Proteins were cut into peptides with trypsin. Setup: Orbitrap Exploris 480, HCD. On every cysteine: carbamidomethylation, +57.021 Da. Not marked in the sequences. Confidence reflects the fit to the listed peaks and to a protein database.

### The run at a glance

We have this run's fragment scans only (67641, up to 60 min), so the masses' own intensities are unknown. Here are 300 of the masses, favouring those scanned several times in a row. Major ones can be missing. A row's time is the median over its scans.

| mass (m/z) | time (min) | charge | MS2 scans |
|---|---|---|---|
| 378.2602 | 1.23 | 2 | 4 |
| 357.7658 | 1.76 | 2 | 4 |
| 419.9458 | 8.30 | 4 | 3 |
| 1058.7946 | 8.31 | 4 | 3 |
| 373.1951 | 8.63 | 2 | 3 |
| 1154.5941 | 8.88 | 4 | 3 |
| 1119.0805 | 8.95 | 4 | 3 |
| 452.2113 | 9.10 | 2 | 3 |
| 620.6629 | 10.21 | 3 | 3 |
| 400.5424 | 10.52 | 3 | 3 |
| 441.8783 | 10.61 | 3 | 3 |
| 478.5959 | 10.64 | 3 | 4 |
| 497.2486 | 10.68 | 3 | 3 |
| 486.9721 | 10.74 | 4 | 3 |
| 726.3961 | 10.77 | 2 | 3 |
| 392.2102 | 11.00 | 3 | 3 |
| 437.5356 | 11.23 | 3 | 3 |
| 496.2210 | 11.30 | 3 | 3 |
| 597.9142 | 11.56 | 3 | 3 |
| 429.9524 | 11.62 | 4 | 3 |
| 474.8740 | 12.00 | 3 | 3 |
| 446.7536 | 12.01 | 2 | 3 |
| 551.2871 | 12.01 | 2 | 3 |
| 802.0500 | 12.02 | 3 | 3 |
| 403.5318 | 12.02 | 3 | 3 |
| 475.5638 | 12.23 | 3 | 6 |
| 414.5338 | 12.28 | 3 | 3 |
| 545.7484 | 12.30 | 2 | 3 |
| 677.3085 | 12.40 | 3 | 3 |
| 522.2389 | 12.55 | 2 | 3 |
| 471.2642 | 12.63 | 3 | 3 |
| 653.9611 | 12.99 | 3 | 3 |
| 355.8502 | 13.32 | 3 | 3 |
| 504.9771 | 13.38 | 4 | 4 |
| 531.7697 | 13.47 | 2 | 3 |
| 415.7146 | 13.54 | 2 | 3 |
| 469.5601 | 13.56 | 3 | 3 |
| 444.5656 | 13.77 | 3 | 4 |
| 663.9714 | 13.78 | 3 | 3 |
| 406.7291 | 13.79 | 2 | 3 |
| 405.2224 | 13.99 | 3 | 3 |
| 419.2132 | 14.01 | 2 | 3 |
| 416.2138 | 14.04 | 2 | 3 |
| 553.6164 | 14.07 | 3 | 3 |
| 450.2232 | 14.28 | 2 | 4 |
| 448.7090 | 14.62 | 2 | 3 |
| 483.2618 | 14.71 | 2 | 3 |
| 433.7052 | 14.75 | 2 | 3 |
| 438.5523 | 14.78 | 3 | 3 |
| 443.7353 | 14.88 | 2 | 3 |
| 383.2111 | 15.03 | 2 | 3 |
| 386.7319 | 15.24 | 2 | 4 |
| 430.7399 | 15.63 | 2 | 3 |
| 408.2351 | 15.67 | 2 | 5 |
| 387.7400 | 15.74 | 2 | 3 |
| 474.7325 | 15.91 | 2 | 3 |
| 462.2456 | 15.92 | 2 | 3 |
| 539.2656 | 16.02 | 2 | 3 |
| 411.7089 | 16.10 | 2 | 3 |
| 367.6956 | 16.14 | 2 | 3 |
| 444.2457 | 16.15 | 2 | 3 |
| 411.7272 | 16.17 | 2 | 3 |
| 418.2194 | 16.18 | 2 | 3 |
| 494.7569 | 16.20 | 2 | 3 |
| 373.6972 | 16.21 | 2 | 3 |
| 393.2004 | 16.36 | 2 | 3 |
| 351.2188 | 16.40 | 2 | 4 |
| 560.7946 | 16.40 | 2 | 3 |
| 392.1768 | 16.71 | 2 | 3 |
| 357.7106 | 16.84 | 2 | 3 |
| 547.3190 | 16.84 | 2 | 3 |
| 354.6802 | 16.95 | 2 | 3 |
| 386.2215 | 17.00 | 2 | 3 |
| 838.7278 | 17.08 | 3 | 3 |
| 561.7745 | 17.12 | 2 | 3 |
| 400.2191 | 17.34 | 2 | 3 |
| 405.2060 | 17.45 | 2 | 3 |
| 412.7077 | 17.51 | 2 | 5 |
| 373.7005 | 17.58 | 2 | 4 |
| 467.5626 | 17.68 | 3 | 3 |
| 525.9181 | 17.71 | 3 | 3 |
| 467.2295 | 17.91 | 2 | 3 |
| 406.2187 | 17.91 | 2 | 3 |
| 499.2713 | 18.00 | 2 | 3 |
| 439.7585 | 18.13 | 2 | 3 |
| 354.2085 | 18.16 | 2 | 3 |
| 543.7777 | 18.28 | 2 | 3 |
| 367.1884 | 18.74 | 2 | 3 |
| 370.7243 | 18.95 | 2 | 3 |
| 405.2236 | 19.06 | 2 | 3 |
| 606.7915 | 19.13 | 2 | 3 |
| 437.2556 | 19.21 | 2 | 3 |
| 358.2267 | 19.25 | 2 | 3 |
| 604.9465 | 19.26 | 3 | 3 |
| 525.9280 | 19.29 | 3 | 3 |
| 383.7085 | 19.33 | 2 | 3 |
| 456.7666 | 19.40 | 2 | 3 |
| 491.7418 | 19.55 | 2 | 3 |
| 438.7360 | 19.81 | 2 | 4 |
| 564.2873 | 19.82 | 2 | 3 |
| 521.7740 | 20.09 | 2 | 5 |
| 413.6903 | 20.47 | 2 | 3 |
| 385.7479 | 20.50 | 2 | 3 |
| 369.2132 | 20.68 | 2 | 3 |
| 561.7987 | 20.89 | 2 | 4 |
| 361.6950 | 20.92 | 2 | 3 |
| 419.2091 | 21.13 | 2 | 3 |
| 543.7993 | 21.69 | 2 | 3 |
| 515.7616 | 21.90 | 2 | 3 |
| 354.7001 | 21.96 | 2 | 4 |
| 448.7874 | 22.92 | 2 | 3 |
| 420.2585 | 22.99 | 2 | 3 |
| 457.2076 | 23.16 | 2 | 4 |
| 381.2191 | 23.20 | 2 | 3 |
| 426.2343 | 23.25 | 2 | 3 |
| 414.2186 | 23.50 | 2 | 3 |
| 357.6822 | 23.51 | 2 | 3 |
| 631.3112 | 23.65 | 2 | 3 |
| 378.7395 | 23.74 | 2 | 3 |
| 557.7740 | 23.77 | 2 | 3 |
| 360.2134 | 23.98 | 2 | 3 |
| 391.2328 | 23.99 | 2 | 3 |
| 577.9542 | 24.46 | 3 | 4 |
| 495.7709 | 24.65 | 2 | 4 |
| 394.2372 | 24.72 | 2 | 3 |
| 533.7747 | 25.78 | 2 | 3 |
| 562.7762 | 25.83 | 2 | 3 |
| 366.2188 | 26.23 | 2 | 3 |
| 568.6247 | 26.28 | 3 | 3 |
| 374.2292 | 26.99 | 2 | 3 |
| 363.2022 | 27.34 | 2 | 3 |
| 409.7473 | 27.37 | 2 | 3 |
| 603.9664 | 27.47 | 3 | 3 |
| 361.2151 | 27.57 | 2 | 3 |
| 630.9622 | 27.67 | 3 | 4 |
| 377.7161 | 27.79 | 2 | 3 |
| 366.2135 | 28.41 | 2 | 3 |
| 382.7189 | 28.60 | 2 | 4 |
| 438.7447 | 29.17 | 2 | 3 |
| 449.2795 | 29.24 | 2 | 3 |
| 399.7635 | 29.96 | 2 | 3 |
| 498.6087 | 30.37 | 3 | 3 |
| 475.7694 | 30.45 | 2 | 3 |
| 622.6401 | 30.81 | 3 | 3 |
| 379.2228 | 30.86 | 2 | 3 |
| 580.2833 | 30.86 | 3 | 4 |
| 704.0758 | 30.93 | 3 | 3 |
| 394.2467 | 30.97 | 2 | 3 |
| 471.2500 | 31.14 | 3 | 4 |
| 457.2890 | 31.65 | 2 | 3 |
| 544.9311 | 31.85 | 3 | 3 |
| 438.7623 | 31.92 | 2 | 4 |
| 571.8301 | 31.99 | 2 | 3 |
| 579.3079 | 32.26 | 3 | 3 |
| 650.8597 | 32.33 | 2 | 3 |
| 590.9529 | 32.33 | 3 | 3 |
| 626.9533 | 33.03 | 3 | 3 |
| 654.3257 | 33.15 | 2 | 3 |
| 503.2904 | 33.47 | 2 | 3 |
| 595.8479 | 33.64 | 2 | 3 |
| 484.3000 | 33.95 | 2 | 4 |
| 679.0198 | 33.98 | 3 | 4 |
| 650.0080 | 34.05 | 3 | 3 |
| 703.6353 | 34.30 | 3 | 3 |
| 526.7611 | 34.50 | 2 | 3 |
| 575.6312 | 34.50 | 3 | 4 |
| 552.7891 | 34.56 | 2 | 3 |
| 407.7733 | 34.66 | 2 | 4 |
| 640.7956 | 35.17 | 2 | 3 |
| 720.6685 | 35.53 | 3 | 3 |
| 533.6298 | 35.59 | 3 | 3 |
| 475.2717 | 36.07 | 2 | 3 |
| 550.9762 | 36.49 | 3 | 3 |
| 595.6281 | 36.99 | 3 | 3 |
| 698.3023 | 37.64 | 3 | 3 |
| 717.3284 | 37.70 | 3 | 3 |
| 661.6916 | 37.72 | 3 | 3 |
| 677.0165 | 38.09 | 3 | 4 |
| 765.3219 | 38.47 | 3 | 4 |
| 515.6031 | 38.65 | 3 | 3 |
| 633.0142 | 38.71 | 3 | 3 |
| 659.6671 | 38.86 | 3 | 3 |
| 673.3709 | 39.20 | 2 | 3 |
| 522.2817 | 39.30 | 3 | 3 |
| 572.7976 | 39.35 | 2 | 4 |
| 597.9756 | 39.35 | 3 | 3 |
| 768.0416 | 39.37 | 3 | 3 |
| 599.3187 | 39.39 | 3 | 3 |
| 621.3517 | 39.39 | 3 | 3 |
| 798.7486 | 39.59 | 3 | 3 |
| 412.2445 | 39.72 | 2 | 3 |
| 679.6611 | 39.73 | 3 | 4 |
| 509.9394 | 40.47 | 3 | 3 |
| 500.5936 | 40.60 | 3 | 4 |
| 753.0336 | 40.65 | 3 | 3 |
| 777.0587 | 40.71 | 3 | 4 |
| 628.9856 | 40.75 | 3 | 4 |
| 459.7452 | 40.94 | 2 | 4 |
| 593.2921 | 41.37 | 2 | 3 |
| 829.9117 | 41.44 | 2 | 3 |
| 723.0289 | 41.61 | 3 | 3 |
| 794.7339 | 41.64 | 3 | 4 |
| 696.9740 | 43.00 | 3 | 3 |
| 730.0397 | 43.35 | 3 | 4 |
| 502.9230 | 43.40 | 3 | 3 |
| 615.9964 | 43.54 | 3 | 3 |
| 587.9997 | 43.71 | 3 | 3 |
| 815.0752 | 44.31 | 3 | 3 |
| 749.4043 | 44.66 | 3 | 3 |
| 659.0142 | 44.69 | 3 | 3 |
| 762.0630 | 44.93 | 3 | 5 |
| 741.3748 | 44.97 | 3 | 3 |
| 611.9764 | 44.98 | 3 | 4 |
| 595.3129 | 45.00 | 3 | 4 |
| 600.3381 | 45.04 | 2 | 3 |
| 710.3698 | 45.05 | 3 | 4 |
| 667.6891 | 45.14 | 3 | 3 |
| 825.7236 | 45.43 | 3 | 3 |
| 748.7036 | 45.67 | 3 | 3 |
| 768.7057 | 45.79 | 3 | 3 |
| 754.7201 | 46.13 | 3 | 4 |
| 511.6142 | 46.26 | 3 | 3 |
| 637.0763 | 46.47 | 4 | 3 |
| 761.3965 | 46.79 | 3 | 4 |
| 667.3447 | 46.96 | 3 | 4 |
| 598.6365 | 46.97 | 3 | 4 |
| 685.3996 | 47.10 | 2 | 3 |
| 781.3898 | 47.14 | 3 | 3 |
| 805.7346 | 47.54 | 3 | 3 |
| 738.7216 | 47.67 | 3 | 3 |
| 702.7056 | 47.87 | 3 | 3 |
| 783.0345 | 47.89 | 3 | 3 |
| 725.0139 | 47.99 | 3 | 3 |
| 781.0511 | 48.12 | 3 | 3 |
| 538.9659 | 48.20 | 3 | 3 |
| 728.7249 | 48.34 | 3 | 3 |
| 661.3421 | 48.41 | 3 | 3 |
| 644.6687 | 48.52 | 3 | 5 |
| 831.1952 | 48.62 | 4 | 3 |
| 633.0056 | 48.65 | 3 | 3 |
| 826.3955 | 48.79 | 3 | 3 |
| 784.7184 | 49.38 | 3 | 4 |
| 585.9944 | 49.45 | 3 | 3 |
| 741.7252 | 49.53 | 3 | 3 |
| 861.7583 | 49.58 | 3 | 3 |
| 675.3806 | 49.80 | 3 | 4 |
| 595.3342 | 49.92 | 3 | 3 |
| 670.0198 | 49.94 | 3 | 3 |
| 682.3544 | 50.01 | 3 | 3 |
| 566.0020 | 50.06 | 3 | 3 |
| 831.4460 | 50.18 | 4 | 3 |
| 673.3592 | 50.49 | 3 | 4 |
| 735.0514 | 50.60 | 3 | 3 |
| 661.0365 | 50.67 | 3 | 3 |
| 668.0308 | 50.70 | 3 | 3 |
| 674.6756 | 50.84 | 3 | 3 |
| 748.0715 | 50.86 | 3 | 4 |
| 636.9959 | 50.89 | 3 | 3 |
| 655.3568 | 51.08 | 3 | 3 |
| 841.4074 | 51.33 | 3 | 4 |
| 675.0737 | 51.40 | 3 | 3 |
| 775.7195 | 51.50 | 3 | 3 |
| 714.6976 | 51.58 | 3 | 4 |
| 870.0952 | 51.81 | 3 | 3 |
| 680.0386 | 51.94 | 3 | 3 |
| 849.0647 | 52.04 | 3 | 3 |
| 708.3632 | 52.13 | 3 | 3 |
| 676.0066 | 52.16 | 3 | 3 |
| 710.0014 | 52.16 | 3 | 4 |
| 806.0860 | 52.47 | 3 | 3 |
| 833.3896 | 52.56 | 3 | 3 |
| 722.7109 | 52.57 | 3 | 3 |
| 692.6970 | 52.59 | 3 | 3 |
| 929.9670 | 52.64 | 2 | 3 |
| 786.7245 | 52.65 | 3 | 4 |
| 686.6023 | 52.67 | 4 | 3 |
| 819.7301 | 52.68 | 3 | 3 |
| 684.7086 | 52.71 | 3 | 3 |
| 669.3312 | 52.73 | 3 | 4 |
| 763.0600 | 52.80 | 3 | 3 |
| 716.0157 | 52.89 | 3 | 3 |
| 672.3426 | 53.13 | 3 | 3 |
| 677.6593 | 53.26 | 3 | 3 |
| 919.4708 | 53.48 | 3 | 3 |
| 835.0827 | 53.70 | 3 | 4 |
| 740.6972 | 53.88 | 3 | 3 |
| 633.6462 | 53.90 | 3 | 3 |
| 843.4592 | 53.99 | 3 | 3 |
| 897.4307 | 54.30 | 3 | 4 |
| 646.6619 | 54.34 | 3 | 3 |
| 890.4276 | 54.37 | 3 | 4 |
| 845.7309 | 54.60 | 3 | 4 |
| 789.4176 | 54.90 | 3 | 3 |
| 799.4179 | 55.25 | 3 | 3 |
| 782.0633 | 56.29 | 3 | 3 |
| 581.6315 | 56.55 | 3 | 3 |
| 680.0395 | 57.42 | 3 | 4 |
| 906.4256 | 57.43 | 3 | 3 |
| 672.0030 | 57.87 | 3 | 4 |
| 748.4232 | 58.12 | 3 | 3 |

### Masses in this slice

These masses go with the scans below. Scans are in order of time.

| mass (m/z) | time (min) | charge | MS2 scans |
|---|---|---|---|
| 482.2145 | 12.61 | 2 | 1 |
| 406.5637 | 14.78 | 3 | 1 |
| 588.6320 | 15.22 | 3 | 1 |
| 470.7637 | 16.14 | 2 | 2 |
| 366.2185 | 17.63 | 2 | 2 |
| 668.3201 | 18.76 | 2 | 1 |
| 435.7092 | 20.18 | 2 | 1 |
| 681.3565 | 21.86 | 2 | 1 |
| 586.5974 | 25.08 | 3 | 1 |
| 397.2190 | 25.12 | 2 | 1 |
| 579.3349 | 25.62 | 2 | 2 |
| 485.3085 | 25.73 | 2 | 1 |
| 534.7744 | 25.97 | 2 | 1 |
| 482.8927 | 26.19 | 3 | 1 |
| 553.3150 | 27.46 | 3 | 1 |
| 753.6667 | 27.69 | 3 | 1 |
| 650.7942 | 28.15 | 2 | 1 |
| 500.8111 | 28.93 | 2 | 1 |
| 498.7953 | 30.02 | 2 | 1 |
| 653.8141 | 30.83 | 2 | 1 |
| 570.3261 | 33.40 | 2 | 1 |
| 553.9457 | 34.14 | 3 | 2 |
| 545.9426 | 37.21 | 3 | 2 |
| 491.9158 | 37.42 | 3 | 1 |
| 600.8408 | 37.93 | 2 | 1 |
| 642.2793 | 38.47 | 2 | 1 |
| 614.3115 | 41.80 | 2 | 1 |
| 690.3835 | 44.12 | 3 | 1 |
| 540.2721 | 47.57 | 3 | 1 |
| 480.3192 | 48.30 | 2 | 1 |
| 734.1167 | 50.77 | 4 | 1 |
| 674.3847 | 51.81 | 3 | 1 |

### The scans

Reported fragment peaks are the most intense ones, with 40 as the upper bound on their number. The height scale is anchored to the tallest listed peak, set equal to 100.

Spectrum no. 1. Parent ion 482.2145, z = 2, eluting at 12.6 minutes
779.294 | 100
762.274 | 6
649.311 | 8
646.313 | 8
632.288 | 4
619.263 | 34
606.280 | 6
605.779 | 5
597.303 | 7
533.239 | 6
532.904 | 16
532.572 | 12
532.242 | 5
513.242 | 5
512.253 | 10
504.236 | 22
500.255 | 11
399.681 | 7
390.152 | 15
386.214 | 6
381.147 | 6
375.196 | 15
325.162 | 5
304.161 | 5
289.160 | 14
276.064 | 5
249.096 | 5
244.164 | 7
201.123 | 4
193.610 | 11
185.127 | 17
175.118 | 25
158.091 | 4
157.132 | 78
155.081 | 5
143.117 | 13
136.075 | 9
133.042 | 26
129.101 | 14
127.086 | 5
Suggested sequence: ALCDEAER
Est. probability: 99%
Annotation:
175.118,y1
304.161,y2
375.196,y3
504.236,y4
619.263,y5
779.294,y6
390.152,y6++
185.127,b2
158.091,y1-NH3
762.274,y6-NH3
381.147,y6-H2O++
157.132,a2
276.064,int(CD)
133.042,immonium C(cam)

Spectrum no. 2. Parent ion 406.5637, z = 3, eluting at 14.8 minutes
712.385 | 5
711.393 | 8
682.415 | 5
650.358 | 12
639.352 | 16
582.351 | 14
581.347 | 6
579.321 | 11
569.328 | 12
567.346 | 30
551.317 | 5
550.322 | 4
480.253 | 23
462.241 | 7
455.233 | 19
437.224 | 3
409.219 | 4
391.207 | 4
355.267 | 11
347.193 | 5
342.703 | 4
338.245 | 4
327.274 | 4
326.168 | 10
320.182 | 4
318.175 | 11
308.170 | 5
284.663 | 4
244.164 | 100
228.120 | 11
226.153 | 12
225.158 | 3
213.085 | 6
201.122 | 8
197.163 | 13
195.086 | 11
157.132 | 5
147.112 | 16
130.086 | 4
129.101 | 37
Suggested sequence: HGLTAVAIHGNK
Est. probability: 99%
Annotation:
147.112,y1
318.175,y3
455.233,y4
228.120,y4++
284.663,y5++
639.352,y6
320.182,y6++
195.086,b2
308.170,b3
409.219,b4
480.253,b5
579.321,b6
650.358,b7
129.101,y1-H2O
130.086,y1-NH3
437.224,y4-H2O
391.207,b4-H2O
462.241,b5-H2O

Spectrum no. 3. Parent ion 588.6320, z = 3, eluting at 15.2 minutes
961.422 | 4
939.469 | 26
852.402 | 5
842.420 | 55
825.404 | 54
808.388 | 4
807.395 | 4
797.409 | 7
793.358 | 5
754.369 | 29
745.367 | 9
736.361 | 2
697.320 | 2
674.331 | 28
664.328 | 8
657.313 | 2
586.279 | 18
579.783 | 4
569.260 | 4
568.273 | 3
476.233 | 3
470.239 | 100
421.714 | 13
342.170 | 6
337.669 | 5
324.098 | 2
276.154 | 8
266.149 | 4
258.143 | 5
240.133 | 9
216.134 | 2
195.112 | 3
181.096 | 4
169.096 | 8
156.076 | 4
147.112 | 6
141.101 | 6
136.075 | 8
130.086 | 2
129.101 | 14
Suggested sequence: KQEEAPAAPPAPTAEEK
Est. probability: 99%
Annotation:
147.112,y1
276.154,y2
476.233,y4
674.331,y6
337.669,y6++
745.367,y7
842.420,y8
421.714,y8++
939.469,y9
470.239,y9++
586.279,b5
342.170,b6++
754.369,b7
825.404,b8
129.101,y1-H2O
130.086,y1-NH3
258.143,y2-H2O
240.133,b2-NH3
568.273,b5-H2O
736.361,b7-H2O
807.395,b8-H2O
797.409,a8
141.101,int(AP-CO)
169.096,int(AP)
195.112,int(PP)
266.149,int(APP)

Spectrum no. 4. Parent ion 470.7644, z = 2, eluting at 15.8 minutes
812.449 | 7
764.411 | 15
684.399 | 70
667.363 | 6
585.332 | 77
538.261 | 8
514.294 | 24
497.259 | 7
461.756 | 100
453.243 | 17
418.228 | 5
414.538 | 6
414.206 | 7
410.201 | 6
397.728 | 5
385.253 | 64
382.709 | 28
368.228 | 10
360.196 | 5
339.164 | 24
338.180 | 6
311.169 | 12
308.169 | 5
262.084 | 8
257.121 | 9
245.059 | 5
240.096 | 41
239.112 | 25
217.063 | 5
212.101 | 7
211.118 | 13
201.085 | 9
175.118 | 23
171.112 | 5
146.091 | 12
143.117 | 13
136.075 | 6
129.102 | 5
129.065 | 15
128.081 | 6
Suggested sequence: QQVAEPLR
Est. probability: 99%
Annotation:
175.118,y1
385.253,y3
514.294,y4
585.332,y5
684.399,y6
812.449,y7
257.121,b2
368.228,y3-NH3
397.728,y7-H2O++
239.112,b2-H2O
240.096,b2-NH3
338.180,b3-H2O
339.164,b3-NH3
410.201,b4-NH3
538.261,b5-H2O
461.756,prec-H2O++
143.117,int(VA-CO)
171.112,int(VA)
201.085,int(AE)

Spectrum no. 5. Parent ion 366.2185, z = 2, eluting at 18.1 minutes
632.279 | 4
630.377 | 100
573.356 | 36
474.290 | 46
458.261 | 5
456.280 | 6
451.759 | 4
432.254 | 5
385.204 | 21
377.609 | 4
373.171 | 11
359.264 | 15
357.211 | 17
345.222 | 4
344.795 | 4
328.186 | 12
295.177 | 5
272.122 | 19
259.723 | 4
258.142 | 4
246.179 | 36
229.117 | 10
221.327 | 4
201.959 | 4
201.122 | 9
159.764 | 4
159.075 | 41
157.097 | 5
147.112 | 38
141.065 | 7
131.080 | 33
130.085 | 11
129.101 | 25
Suggested sequence: TGVDIVK
Est. probability: 99%
Annotation:
147.112,y1
246.179,y2
359.264,y3
474.290,y4
573.356,y5
630.377,y6
159.075,b2
258.142,b3
373.171,b4
129.101,y1-H2O
130.085,y1-NH3
456.280,y4-H2O
141.065,b2-H2O
131.080,a2
357.211,prec-H2O++
157.097,int(GV)
201.122,int(DI-CO)
229.117,int(DI)
272.122,int(GVD)
328.186,int(VDI)
385.204,int(GVDI)

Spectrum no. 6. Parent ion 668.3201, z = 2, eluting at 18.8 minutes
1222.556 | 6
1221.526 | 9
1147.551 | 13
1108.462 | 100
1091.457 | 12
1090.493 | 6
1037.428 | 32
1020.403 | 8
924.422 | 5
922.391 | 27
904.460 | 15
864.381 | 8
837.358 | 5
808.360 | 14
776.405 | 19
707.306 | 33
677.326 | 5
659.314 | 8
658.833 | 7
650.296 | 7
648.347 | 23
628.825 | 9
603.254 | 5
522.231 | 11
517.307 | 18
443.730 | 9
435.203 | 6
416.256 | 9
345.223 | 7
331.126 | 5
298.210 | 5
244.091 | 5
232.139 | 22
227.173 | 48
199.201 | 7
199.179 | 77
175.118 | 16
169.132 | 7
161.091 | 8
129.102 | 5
Suggested sequence: TSGGEQQMTAIGR
Est. probability: 99%
Annotation:
175.118,y1
232.139,y2
345.223,y3
416.256,y4
517.307,y5
648.347,y6
776.405,y7
904.460,y8
1147.551,y11
443.730,y8-H2O++
161.091,a2
659.314,prec-H2O++
244.091,int(GGE)

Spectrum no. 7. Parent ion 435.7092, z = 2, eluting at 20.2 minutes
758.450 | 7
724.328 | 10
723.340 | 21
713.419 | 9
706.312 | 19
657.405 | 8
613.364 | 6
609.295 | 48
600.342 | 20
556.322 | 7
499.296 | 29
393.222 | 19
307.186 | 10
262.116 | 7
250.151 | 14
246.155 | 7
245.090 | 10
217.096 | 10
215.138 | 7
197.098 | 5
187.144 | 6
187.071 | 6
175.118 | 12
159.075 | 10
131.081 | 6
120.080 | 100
Suggested sequence: FNSEFAR
Est. probability: 90%
Annotation:
175.118,y1
246.155,y2
393.222,y3
609.295,y5
723.340,y6
262.116,b2
706.312,y6-NH3
245.090,b2-NH3
120.080,immonium F

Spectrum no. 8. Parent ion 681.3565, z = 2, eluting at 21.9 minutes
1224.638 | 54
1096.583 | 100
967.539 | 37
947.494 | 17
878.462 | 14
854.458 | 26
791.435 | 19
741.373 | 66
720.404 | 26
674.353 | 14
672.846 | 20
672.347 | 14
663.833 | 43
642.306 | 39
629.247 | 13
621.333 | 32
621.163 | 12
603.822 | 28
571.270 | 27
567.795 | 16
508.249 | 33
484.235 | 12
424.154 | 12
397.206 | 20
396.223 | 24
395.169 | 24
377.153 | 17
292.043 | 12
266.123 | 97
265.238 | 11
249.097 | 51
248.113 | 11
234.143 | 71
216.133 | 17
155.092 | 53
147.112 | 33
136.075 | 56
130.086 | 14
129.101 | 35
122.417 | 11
Suggested sequence: HQELIVASSYSK
Est. probability: 99%
Annotation:
147.112,y1
234.143,y2
397.206,y3
484.235,y4
571.270,y5
642.306,y6
741.373,y7
854.458,y8
967.539,y9
1096.583,y10
1224.638,y11
266.123,b2
395.169,b3
508.249,b4
621.333,b5
720.404,b6
791.435,b7
396.223,b7++
878.462,b8
129.101,y1-H2O
130.086,y1-NH3
216.133,y2-H2O
603.822,y11-H2O++
248.113,b2-H2O
249.097,b2-NH3
377.153,b3-H2O
947.494,b9-H2O
672.347,prec-H2O++
672.846,prec-NH3++
136.075,immonium Y

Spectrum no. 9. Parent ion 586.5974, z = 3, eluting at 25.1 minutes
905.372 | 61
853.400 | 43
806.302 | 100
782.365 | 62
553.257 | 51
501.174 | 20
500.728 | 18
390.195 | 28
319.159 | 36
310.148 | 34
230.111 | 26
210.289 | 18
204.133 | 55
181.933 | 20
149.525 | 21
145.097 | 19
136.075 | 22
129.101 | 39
Suggested sequence: ATHYMSDVATQYADGK
Est. probability: 99%
Annotation:
204.133,y2
319.159,y3
390.195,y4
553.257,y5
782.365,y7
853.400,y8
310.148,b3
806.302,b7
905.372,b8
129.101,y1-H2O
145.097,a2
230.111,int(TQ)
136.075,immonium Y

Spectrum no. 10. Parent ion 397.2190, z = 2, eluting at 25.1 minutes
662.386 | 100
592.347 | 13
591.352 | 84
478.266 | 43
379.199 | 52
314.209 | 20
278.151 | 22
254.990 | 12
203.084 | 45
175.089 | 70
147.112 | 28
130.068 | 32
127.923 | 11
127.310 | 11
Suggested sequence: MAIVTMK
Est. probability: 99%
Annotation:
147.112,y1
278.151,y2
379.199,y3
478.266,y4
591.352,y5
662.386,y6
203.084,b2
175.089,a2

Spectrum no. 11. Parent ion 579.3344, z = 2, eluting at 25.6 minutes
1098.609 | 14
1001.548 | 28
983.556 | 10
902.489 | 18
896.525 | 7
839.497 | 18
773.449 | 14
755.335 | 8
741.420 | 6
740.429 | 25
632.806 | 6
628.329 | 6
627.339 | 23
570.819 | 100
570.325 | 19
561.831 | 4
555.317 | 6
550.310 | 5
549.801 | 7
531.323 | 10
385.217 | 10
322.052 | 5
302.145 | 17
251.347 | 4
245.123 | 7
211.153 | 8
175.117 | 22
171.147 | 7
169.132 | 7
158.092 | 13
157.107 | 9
Suggested sequence: RVEIEIVGSR
Est. probability: 99%
Annotation:
175.117,y1
531.323,y5
773.449,y7
902.489,y8
1001.548,y9
385.217,b3
627.339,b5
740.429,b6
839.497,b7
896.525,b8
983.556,b9
157.107,y1-H2O
158.092,y1-NH3
245.123,y2-NH3
302.145,y3-NH3
570.325,prec-H2O++
570.819,prec-NH3++

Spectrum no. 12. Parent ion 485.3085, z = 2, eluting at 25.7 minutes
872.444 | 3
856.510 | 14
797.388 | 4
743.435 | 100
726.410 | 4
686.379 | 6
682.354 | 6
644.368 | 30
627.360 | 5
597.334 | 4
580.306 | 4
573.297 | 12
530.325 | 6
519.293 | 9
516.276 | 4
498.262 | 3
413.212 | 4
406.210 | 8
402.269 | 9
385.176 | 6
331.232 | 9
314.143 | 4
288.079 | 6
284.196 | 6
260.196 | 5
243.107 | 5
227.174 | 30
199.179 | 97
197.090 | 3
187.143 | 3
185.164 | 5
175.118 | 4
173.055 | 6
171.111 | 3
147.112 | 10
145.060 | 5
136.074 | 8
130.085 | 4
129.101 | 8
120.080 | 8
Suggested sequence: LIVNQAALK
Est. probability: 99%
Annotation:
147.112,y1
260.196,y2
331.232,y3
402.269,y4
530.325,y5
644.368,y6
743.435,y7
227.174,b2
129.101,y1-H2O
130.085,y1-NH3
726.410,y7-NH3
199.179,a2
243.107,int(NQ)
314.143,int(NQA)
413.212,int(VNQA)

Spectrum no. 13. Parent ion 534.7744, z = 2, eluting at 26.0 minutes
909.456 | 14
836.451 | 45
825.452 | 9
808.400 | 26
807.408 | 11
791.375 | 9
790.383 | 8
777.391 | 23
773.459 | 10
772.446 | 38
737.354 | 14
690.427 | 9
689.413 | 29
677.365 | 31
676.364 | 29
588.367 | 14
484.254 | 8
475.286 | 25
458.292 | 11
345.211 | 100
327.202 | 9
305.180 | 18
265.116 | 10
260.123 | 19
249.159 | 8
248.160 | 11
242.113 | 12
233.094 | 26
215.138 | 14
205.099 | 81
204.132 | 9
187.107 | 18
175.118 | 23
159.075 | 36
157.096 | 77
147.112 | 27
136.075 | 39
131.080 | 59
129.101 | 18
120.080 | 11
Suggested sequence: TMM(ox)TLGLTGK
Est. probability: 99%
Annotation:
147.112,y1
204.132,y2
305.180,y3
475.286,y5
588.367,y6
689.413,y7
345.211,y7++
836.451,y8
484.254,y9++
233.094,b2
129.101,y1-H2O
187.107,y2-NH3
205.099,a2
215.138,int(TL)
Another precursor seems to contribute: SATMSMIPTK, charge 2, m/z 533.77; its peaks: b2 159.075, y2 248.160, b3 260.123, y4 458.292, y6 676.364, y7 807.408

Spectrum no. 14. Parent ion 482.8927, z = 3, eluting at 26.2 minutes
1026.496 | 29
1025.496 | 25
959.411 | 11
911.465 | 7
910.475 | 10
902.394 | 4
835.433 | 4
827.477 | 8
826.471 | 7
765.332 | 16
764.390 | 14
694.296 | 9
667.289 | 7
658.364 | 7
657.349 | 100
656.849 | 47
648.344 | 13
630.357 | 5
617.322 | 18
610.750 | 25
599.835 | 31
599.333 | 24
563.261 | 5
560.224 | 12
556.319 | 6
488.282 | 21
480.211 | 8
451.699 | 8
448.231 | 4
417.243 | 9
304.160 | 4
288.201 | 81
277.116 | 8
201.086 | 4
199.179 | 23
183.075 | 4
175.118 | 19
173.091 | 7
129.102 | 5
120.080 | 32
Suggested sequence: LLTCGHAMDCLR
Est. probability: 99%
Annotation:
175.118,y1
288.201,y2
448.231,y3
563.261,y4
694.296,y5
765.332,y6
902.394,y7
451.699,y7++
959.411,y8
480.211,y8++
560.224,y9++
610.750,y10++
667.289,y11++
199.179,a2

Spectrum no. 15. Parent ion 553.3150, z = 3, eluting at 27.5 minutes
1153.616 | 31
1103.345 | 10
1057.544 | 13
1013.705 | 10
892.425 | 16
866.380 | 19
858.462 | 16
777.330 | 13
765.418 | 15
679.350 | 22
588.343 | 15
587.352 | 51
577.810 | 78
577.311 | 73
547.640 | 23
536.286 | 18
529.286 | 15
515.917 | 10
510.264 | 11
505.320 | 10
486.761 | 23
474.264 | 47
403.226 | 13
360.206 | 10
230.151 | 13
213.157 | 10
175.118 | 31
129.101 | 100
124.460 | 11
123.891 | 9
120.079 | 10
Suggested sequence: KFTKPPTGDVLAIDR
Est. probability: 99%
Annotation:
175.118,y1
403.226,y3
474.264,y4
587.352,y5
858.462,y8
1153.616,y11
577.311,y11++
765.418,y14++
505.320,b4
486.761,b9++
536.286,b10++
547.640,prec-NH3+++
213.157,int(VL)
230.151,int(TK)
120.079,immonium F
577.810,y11++ isotope

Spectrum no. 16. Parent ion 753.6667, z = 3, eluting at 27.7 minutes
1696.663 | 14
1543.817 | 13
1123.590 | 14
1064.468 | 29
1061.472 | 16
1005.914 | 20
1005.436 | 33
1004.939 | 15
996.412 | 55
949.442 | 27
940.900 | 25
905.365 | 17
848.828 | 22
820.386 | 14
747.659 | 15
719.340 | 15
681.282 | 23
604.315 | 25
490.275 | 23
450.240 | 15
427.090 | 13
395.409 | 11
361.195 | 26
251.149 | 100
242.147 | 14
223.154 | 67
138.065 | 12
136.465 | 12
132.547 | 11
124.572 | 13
Suggested sequence: HLQALGYDCHDETDNPAFR
Est. probability: 99%
Annotation:
490.275,y4
604.315,y5
719.340,y6
820.386,y7
949.442,y8
1064.468,y9
681.282,y11++
1696.663,y14
848.828,y14++
905.365,y15++
940.900,y16++
1004.939,y17++
1061.472,y18++
251.149,b2
450.240,b4
996.412,y17-NH3++
361.195,b3-H2O
223.154,a2
747.659,prec-H2O+++
242.147,int(LQ)
1005.436,y17++ isotope

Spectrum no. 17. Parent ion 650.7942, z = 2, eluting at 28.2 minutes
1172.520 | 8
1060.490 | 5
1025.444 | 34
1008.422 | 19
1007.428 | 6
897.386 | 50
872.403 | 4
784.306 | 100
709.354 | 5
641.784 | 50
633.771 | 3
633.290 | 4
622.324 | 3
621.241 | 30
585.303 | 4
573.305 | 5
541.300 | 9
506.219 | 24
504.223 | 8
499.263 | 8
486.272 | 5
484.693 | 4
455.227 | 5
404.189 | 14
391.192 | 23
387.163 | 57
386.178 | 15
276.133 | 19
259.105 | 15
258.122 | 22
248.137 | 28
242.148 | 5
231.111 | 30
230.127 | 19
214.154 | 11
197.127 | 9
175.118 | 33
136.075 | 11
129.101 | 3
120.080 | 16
Suggested sequence: QFQIYDDTDR
Est. probability: 99%
Annotation:
175.118,y1
391.192,y3
506.219,y4
621.241,y5
784.306,y6
897.386,y7
1025.444,y8
1172.520,y9
276.133,b2
404.189,b3
1007.428,y8-H2O
1008.422,y8-NH3
504.223,y8-H2O++
258.122,b2-H2O
259.105,b2-NH3
386.178,b3-H2O
387.163,b3-NH3
499.263,b4-H2O
248.137,a2
641.784,prec-H2O++
214.154,int(QI-CO)
242.148,int(QI)
120.080,immonium F
136.075,immonium Y

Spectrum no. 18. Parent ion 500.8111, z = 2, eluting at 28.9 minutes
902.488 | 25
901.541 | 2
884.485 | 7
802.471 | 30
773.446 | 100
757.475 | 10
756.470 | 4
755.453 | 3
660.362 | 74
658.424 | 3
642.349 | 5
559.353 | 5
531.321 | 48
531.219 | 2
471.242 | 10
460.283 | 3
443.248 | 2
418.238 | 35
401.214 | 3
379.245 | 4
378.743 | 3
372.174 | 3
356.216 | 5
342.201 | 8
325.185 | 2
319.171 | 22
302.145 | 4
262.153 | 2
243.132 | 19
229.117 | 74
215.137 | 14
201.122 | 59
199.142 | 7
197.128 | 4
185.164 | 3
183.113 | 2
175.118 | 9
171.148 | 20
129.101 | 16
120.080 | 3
Suggested sequence: unassigned

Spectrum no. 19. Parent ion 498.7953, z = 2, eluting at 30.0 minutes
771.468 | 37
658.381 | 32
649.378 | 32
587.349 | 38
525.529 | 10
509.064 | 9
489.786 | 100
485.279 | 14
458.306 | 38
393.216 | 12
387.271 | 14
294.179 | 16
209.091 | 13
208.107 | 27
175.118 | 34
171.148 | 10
Suggested sequence: QPLAEAVLR
Est. probability: 99%
Annotation:
175.118,y1
387.271,y3
458.306,y4
587.349,y5
294.179,y5++
658.381,y6
771.468,y7
208.107,b2-H2O
209.091,b2-NH3
393.216,b4-NH3
489.786,prec-H2O++

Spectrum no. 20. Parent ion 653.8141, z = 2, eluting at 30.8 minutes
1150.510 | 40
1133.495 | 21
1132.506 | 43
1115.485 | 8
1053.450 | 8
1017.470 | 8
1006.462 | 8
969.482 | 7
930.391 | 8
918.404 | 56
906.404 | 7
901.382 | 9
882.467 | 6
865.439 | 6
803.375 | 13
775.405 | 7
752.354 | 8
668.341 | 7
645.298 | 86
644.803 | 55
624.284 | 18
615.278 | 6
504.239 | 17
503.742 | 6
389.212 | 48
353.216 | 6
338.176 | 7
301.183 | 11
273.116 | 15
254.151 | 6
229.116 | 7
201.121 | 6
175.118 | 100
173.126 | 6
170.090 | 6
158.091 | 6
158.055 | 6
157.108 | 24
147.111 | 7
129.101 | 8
Suggested sequence: RPFSWEDVDR
Est. probability: 99%
Annotation:
175.118,y1
389.212,y3
504.239,y4
1053.450,y8
1150.510,y9
803.375,b6
918.404,b7
1017.470,b8
1132.506,b9
157.108,y1-H2O
158.091,y1-NH3
273.116,y2-NH3
615.278,y5-H2O
1133.495,y9-NH3
901.382,b7-NH3
1115.485,b9-NH3
644.803,prec-H2O++
645.298,prec-NH3++

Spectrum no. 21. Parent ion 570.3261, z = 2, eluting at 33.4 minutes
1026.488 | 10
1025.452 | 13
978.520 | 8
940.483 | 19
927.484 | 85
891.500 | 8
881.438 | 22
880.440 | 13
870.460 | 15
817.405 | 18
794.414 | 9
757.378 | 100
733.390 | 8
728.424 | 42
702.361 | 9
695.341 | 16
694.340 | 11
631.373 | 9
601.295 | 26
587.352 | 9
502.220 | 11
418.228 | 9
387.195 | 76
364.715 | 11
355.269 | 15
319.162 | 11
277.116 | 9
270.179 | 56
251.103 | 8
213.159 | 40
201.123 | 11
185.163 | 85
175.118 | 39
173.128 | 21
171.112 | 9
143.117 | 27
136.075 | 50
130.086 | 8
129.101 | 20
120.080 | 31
Suggested sequence: LVGIGVVDPDR
Est. probability: 99%
Annotation:
175.118,y1
387.195,y3
502.220,y4
601.295,y5
757.378,y7
870.460,y8
927.484,y9
213.159,b2
270.179,b3
185.163,a2
143.117,int(GI-CO)
171.112,int(GI)

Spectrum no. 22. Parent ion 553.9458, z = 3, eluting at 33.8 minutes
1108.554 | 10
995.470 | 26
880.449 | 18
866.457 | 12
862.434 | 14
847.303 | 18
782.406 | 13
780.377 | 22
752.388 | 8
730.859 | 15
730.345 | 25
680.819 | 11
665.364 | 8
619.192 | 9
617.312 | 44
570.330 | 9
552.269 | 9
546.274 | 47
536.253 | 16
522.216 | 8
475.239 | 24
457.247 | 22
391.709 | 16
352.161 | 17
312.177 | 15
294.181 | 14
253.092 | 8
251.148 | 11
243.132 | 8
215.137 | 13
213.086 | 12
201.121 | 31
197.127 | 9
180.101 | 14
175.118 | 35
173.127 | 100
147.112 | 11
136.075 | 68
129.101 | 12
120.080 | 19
Suggested sequence: SLVDHLSQYAAYHR
Est. probability: 99%
Annotation:
175.118,y1
312.177,y2
475.239,y3
546.274,y4
617.312,y5
780.377,y6
995.470,y8
1108.554,y9
680.819,y11++
730.345,y12++
201.121,b2
552.269,b5
665.364,b6
752.388,b7
880.449,b8
862.434,b8-H2O
173.127,a2
251.148,int(HL)
253.092,int(DH)
352.161,int(VDH)
136.075,immonium Y

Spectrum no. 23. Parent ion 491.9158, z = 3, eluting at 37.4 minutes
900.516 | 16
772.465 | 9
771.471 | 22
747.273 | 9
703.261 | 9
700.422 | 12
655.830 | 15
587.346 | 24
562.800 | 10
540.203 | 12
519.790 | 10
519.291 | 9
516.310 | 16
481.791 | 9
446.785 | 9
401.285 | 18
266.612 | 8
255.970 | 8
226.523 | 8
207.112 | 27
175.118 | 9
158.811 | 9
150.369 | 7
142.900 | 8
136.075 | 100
Suggested sequence: YADSHEAIADLLR
Est. probability: 99%
Annotation:
175.118,y1
401.285,y3
516.310,y4
587.346,y5
700.422,y6
771.471,y7
900.516,y8
519.291,y9++
562.800,y10++
655.830,y12++
703.261,b6
207.112,a2
136.075,immonium Y
519.790,y9++ isotope

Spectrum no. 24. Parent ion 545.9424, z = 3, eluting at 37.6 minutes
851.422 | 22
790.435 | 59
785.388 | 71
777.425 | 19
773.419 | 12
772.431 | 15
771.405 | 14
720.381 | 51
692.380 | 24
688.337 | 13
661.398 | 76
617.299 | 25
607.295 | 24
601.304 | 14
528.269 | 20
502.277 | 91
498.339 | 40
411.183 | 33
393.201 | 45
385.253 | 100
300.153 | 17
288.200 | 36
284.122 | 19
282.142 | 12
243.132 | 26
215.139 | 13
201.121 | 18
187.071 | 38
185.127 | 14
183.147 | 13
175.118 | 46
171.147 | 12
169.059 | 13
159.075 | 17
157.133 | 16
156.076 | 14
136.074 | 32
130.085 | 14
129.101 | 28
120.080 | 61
Suggested sequence: FPHPQLMPADPVMR
Est. probability: 99%
Annotation:
175.118,y1
502.277,y4
617.299,y5
688.337,y6
785.388,y7
393.201,y7++
607.295,b5
720.381,b6
851.422,b7
243.132,y4-NH3++
300.153,y5-H2O++
692.380,a6
159.075,int(AD-CO)
187.071,int(AD)
284.122,int(PAD)
120.080,immonium F

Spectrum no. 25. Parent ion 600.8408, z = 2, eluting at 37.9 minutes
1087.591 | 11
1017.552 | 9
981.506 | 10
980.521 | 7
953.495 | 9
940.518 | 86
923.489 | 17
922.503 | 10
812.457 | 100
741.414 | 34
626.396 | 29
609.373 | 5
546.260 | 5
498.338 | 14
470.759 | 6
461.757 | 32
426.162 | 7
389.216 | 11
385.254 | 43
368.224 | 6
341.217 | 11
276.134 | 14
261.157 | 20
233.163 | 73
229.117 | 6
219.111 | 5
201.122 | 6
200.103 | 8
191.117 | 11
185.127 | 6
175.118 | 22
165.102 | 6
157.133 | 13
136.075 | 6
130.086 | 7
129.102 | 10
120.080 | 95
Suggested sequence: LFQADQLPLR
Est. probability: 99%
Annotation:
175.118,y1
385.254,y3
498.338,y4
626.396,y5
741.414,y6
812.457,y7
940.518,y8
470.759,y8++
1087.591,y9
261.157,b2
389.216,b3
368.224,y3-NH3
609.373,y5-NH3
922.503,y8-H2O
923.489,y8-NH3
461.757,y8-H2O++
233.163,a2
200.103,int(QA)
276.134,int(FQ)
120.080,immonium F

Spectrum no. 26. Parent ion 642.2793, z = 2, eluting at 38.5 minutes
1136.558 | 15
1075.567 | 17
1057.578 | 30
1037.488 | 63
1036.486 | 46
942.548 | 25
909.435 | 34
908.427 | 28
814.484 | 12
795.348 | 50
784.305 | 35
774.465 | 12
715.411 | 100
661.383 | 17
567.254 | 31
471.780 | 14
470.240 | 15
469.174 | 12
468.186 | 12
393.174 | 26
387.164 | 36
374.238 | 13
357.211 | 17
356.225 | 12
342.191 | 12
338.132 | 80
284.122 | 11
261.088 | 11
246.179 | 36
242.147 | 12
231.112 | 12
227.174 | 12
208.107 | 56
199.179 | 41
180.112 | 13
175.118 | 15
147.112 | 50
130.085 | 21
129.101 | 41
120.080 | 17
Compared with scan 17, the neutral mass is about 17.03 Da lighter. Shared peaks include that scan's y1 and y6. Moved by the same mass: scan 17's b3 to 387.164.
Suggested sequence: (pyro)-QFQIYDDTDR
Est. probability: 90%
Annotation:
175.118,y1
784.305,y6
387.164,b3
231.112,a2
120.080,immonium F

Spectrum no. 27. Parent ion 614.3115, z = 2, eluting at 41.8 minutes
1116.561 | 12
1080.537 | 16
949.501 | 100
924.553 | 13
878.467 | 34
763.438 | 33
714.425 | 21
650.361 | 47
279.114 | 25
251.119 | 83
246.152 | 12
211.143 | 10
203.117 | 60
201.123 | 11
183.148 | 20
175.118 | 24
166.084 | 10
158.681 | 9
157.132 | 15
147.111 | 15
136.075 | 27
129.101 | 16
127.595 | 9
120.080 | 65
Suggested sequence: FMADIYQLAR
Est. probability: 99%
Annotation:
175.118,y1
246.152,y2
650.361,y5
763.438,y6
878.467,y7
949.501,y8
1080.537,y9
279.114,b2
251.119,a2
120.080,immonium F
136.075,immonium Y

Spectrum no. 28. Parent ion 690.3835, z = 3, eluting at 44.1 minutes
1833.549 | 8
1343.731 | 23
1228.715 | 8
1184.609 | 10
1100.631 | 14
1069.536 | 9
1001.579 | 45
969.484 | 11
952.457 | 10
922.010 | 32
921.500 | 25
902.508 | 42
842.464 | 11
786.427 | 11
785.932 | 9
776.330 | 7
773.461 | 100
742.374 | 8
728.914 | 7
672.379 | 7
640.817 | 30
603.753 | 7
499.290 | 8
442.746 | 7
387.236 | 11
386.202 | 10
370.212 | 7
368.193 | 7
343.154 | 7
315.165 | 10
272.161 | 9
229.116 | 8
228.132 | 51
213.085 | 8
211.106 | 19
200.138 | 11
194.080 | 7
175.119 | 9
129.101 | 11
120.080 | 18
Suggested sequence: VQSALNIDQVVEPYIRPK
Est. probability: 99%
Annotation:
773.461,y6
387.236,y6++
902.508,y7
1001.579,y8
1100.631,y9
1228.715,y10
1343.731,y11
672.379,y11++
728.914,y12++
785.932,y13++
842.464,y14++
921.500,y16++
228.132,b2
315.165,b3
386.202,b4
499.290,b5
969.484,b9
129.101,y1-H2O
442.746,y7-H2O++
211.106,b2-NH3
368.193,b4-H2O
952.457,b9-NH3
200.138,a2
229.116,int(ID)
272.161,int(SAL)
786.427,y13++ isotope
922.010,y16++ isotope

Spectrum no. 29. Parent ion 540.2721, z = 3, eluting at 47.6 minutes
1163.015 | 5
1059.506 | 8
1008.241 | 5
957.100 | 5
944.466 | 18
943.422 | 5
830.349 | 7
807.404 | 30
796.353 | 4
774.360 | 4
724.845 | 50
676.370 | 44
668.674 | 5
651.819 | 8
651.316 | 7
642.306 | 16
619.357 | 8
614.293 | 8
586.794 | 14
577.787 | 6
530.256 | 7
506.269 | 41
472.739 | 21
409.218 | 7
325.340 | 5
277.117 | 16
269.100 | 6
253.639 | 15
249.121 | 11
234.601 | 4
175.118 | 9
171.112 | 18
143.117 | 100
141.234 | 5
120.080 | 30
Suggested sequence: AVFELDHMGLPFSR
Est. probability: 99%
Annotation:
175.118,y1
409.218,y3
506.269,y4
253.639,y4++
619.357,y5
676.370,y6
807.404,y7
944.466,y8
472.739,y8++
1059.506,y9
530.256,y9++
586.794,y10++
651.316,y11++
724.845,y12++
171.112,b2
943.422,b8
577.787,y10-H2O++
642.306,y11-H2O++
143.117,a2
249.121,int(FE-CO)
277.117,int(FE)
120.080,immonium F
651.819,y11++ isotope

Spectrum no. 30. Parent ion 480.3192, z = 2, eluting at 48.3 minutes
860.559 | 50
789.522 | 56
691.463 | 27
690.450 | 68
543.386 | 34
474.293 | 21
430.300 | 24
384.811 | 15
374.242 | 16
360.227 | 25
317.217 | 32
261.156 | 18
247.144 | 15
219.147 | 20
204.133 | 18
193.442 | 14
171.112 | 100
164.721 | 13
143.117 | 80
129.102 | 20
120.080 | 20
Suggested sequence: VAVFLILGK
Est. probability: 99%
Annotation:
204.133,y2
317.217,y3
430.300,y4
543.386,y5
690.450,y6
789.522,y7
860.559,y8
171.112,b2
129.102,y1-H2O
143.117,a2
219.147,int(VF-CO)
247.144,int(VF)
360.227,int(VFL)
374.242,int(FLI)
120.080,immonium F

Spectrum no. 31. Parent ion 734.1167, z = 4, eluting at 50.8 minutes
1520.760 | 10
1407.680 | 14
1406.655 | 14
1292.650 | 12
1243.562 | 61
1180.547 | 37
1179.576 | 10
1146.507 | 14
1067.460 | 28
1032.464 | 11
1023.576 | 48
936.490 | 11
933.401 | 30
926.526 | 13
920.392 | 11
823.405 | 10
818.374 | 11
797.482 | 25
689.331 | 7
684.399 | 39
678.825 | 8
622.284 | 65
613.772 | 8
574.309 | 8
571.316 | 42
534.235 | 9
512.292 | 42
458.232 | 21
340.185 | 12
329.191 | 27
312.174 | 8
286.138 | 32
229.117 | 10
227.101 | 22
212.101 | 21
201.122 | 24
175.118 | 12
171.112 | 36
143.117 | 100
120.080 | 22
Suggested sequence: GLDIDQLPHVVNFELPNVDEDYVHR
Est. probability: 99%
Annotation:
175.118,y1
312.174,y2
574.309,y4
689.331,y5
818.374,y6
933.401,y7
1032.464,y8
1146.507,y9
1243.562,y10
622.284,y10++
678.825,y11++
171.112,b2
286.138,b3
613.772,y10-NH3++
143.117,a2
201.122,int(LD-CO)
212.101,int(PN)
229.117,int(LD)
340.185,int(ELP)
120.080,immonium F
Another precursor seems to contribute: FLKEDFGDDLPEIILEPGR, charge 3, m/z 735.05; its peaks: y3 329.191, y4 458.232, y5 571.316, y6 684.399, y7 797.482, y8 926.526, y9 1023.576, b9 1067.460, b10 1180.547

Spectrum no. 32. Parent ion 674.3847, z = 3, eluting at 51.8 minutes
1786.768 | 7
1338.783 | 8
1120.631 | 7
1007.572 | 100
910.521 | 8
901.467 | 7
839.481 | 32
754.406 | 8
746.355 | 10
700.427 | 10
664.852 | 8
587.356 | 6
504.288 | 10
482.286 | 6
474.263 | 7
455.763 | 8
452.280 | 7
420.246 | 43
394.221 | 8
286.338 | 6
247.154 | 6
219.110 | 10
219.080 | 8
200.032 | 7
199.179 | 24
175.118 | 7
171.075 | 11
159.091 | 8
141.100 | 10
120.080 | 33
Suggested sequence: LLDNGAVAFIPAPFIHAVR
Est. probability: 90%
Annotation:
175.118,y1
482.286,y4
839.481,y7
420.246,y7++
910.521,y8
455.763,y8++
1007.572,y9
504.288,y9++
1338.783,y12
754.406,b8
901.467,b9
199.179,a2
219.110,int(AF)
120.080,immonium F

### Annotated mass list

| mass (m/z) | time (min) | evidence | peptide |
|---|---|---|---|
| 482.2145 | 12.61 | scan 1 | ALCDEAER |
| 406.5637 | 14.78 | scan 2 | HGLTAVAIHGNK |
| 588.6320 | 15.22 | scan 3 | KQEEAPAAPPAPTAEEK |
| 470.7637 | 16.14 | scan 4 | QQVAEPLR |
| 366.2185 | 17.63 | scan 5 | TGVDIVK |
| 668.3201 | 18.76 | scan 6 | TSGGEQQMTAIGR |
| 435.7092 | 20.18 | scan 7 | FNSEFAR |
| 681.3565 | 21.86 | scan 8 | HQELIVASSYSK |
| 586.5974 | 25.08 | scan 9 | ATHYMSDVATQYADGK |
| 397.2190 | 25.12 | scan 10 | MAIVTMK |
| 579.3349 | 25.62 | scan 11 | RVEIEIVGSR |
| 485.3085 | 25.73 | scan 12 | LIVNQAALK |
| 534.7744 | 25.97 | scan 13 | TMM(ox)TLGLTGK |
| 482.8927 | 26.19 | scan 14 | LLTCGHAMDCLR |
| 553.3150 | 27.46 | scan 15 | KFTKPPTGDVLAIDR |
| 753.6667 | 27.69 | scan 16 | HLQALGYDCHDETDNPAFR |
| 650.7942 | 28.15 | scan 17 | QFQIYDDTDR |
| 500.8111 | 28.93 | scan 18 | unknown |
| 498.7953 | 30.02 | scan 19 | QPLAEAVLR |
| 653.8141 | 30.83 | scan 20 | RPFSWEDVDR |
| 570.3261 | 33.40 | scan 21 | LVGIGVVDPDR |
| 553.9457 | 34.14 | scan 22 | SLVDHLSQYAAYHR |
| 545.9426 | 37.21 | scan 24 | FPHPQLMPADPVMR |
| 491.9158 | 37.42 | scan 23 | YADSHEAIADLLR |
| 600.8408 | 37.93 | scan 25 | LFQADQLPLR |
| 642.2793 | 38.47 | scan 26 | (pyro)-QFQIYDDTDR |
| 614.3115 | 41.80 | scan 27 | FMADIYQLAR |
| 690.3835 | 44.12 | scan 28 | VQSALNIDQVVEPYIRPK |
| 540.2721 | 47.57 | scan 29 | AVFELDHMGLPFSR |
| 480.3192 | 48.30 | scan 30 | VAVFLILGK |
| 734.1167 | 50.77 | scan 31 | GLDIDQLPHVVNFELPNVDEDYVHR |
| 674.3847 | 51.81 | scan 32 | LLDNGAVAFIPAPFIHAVR |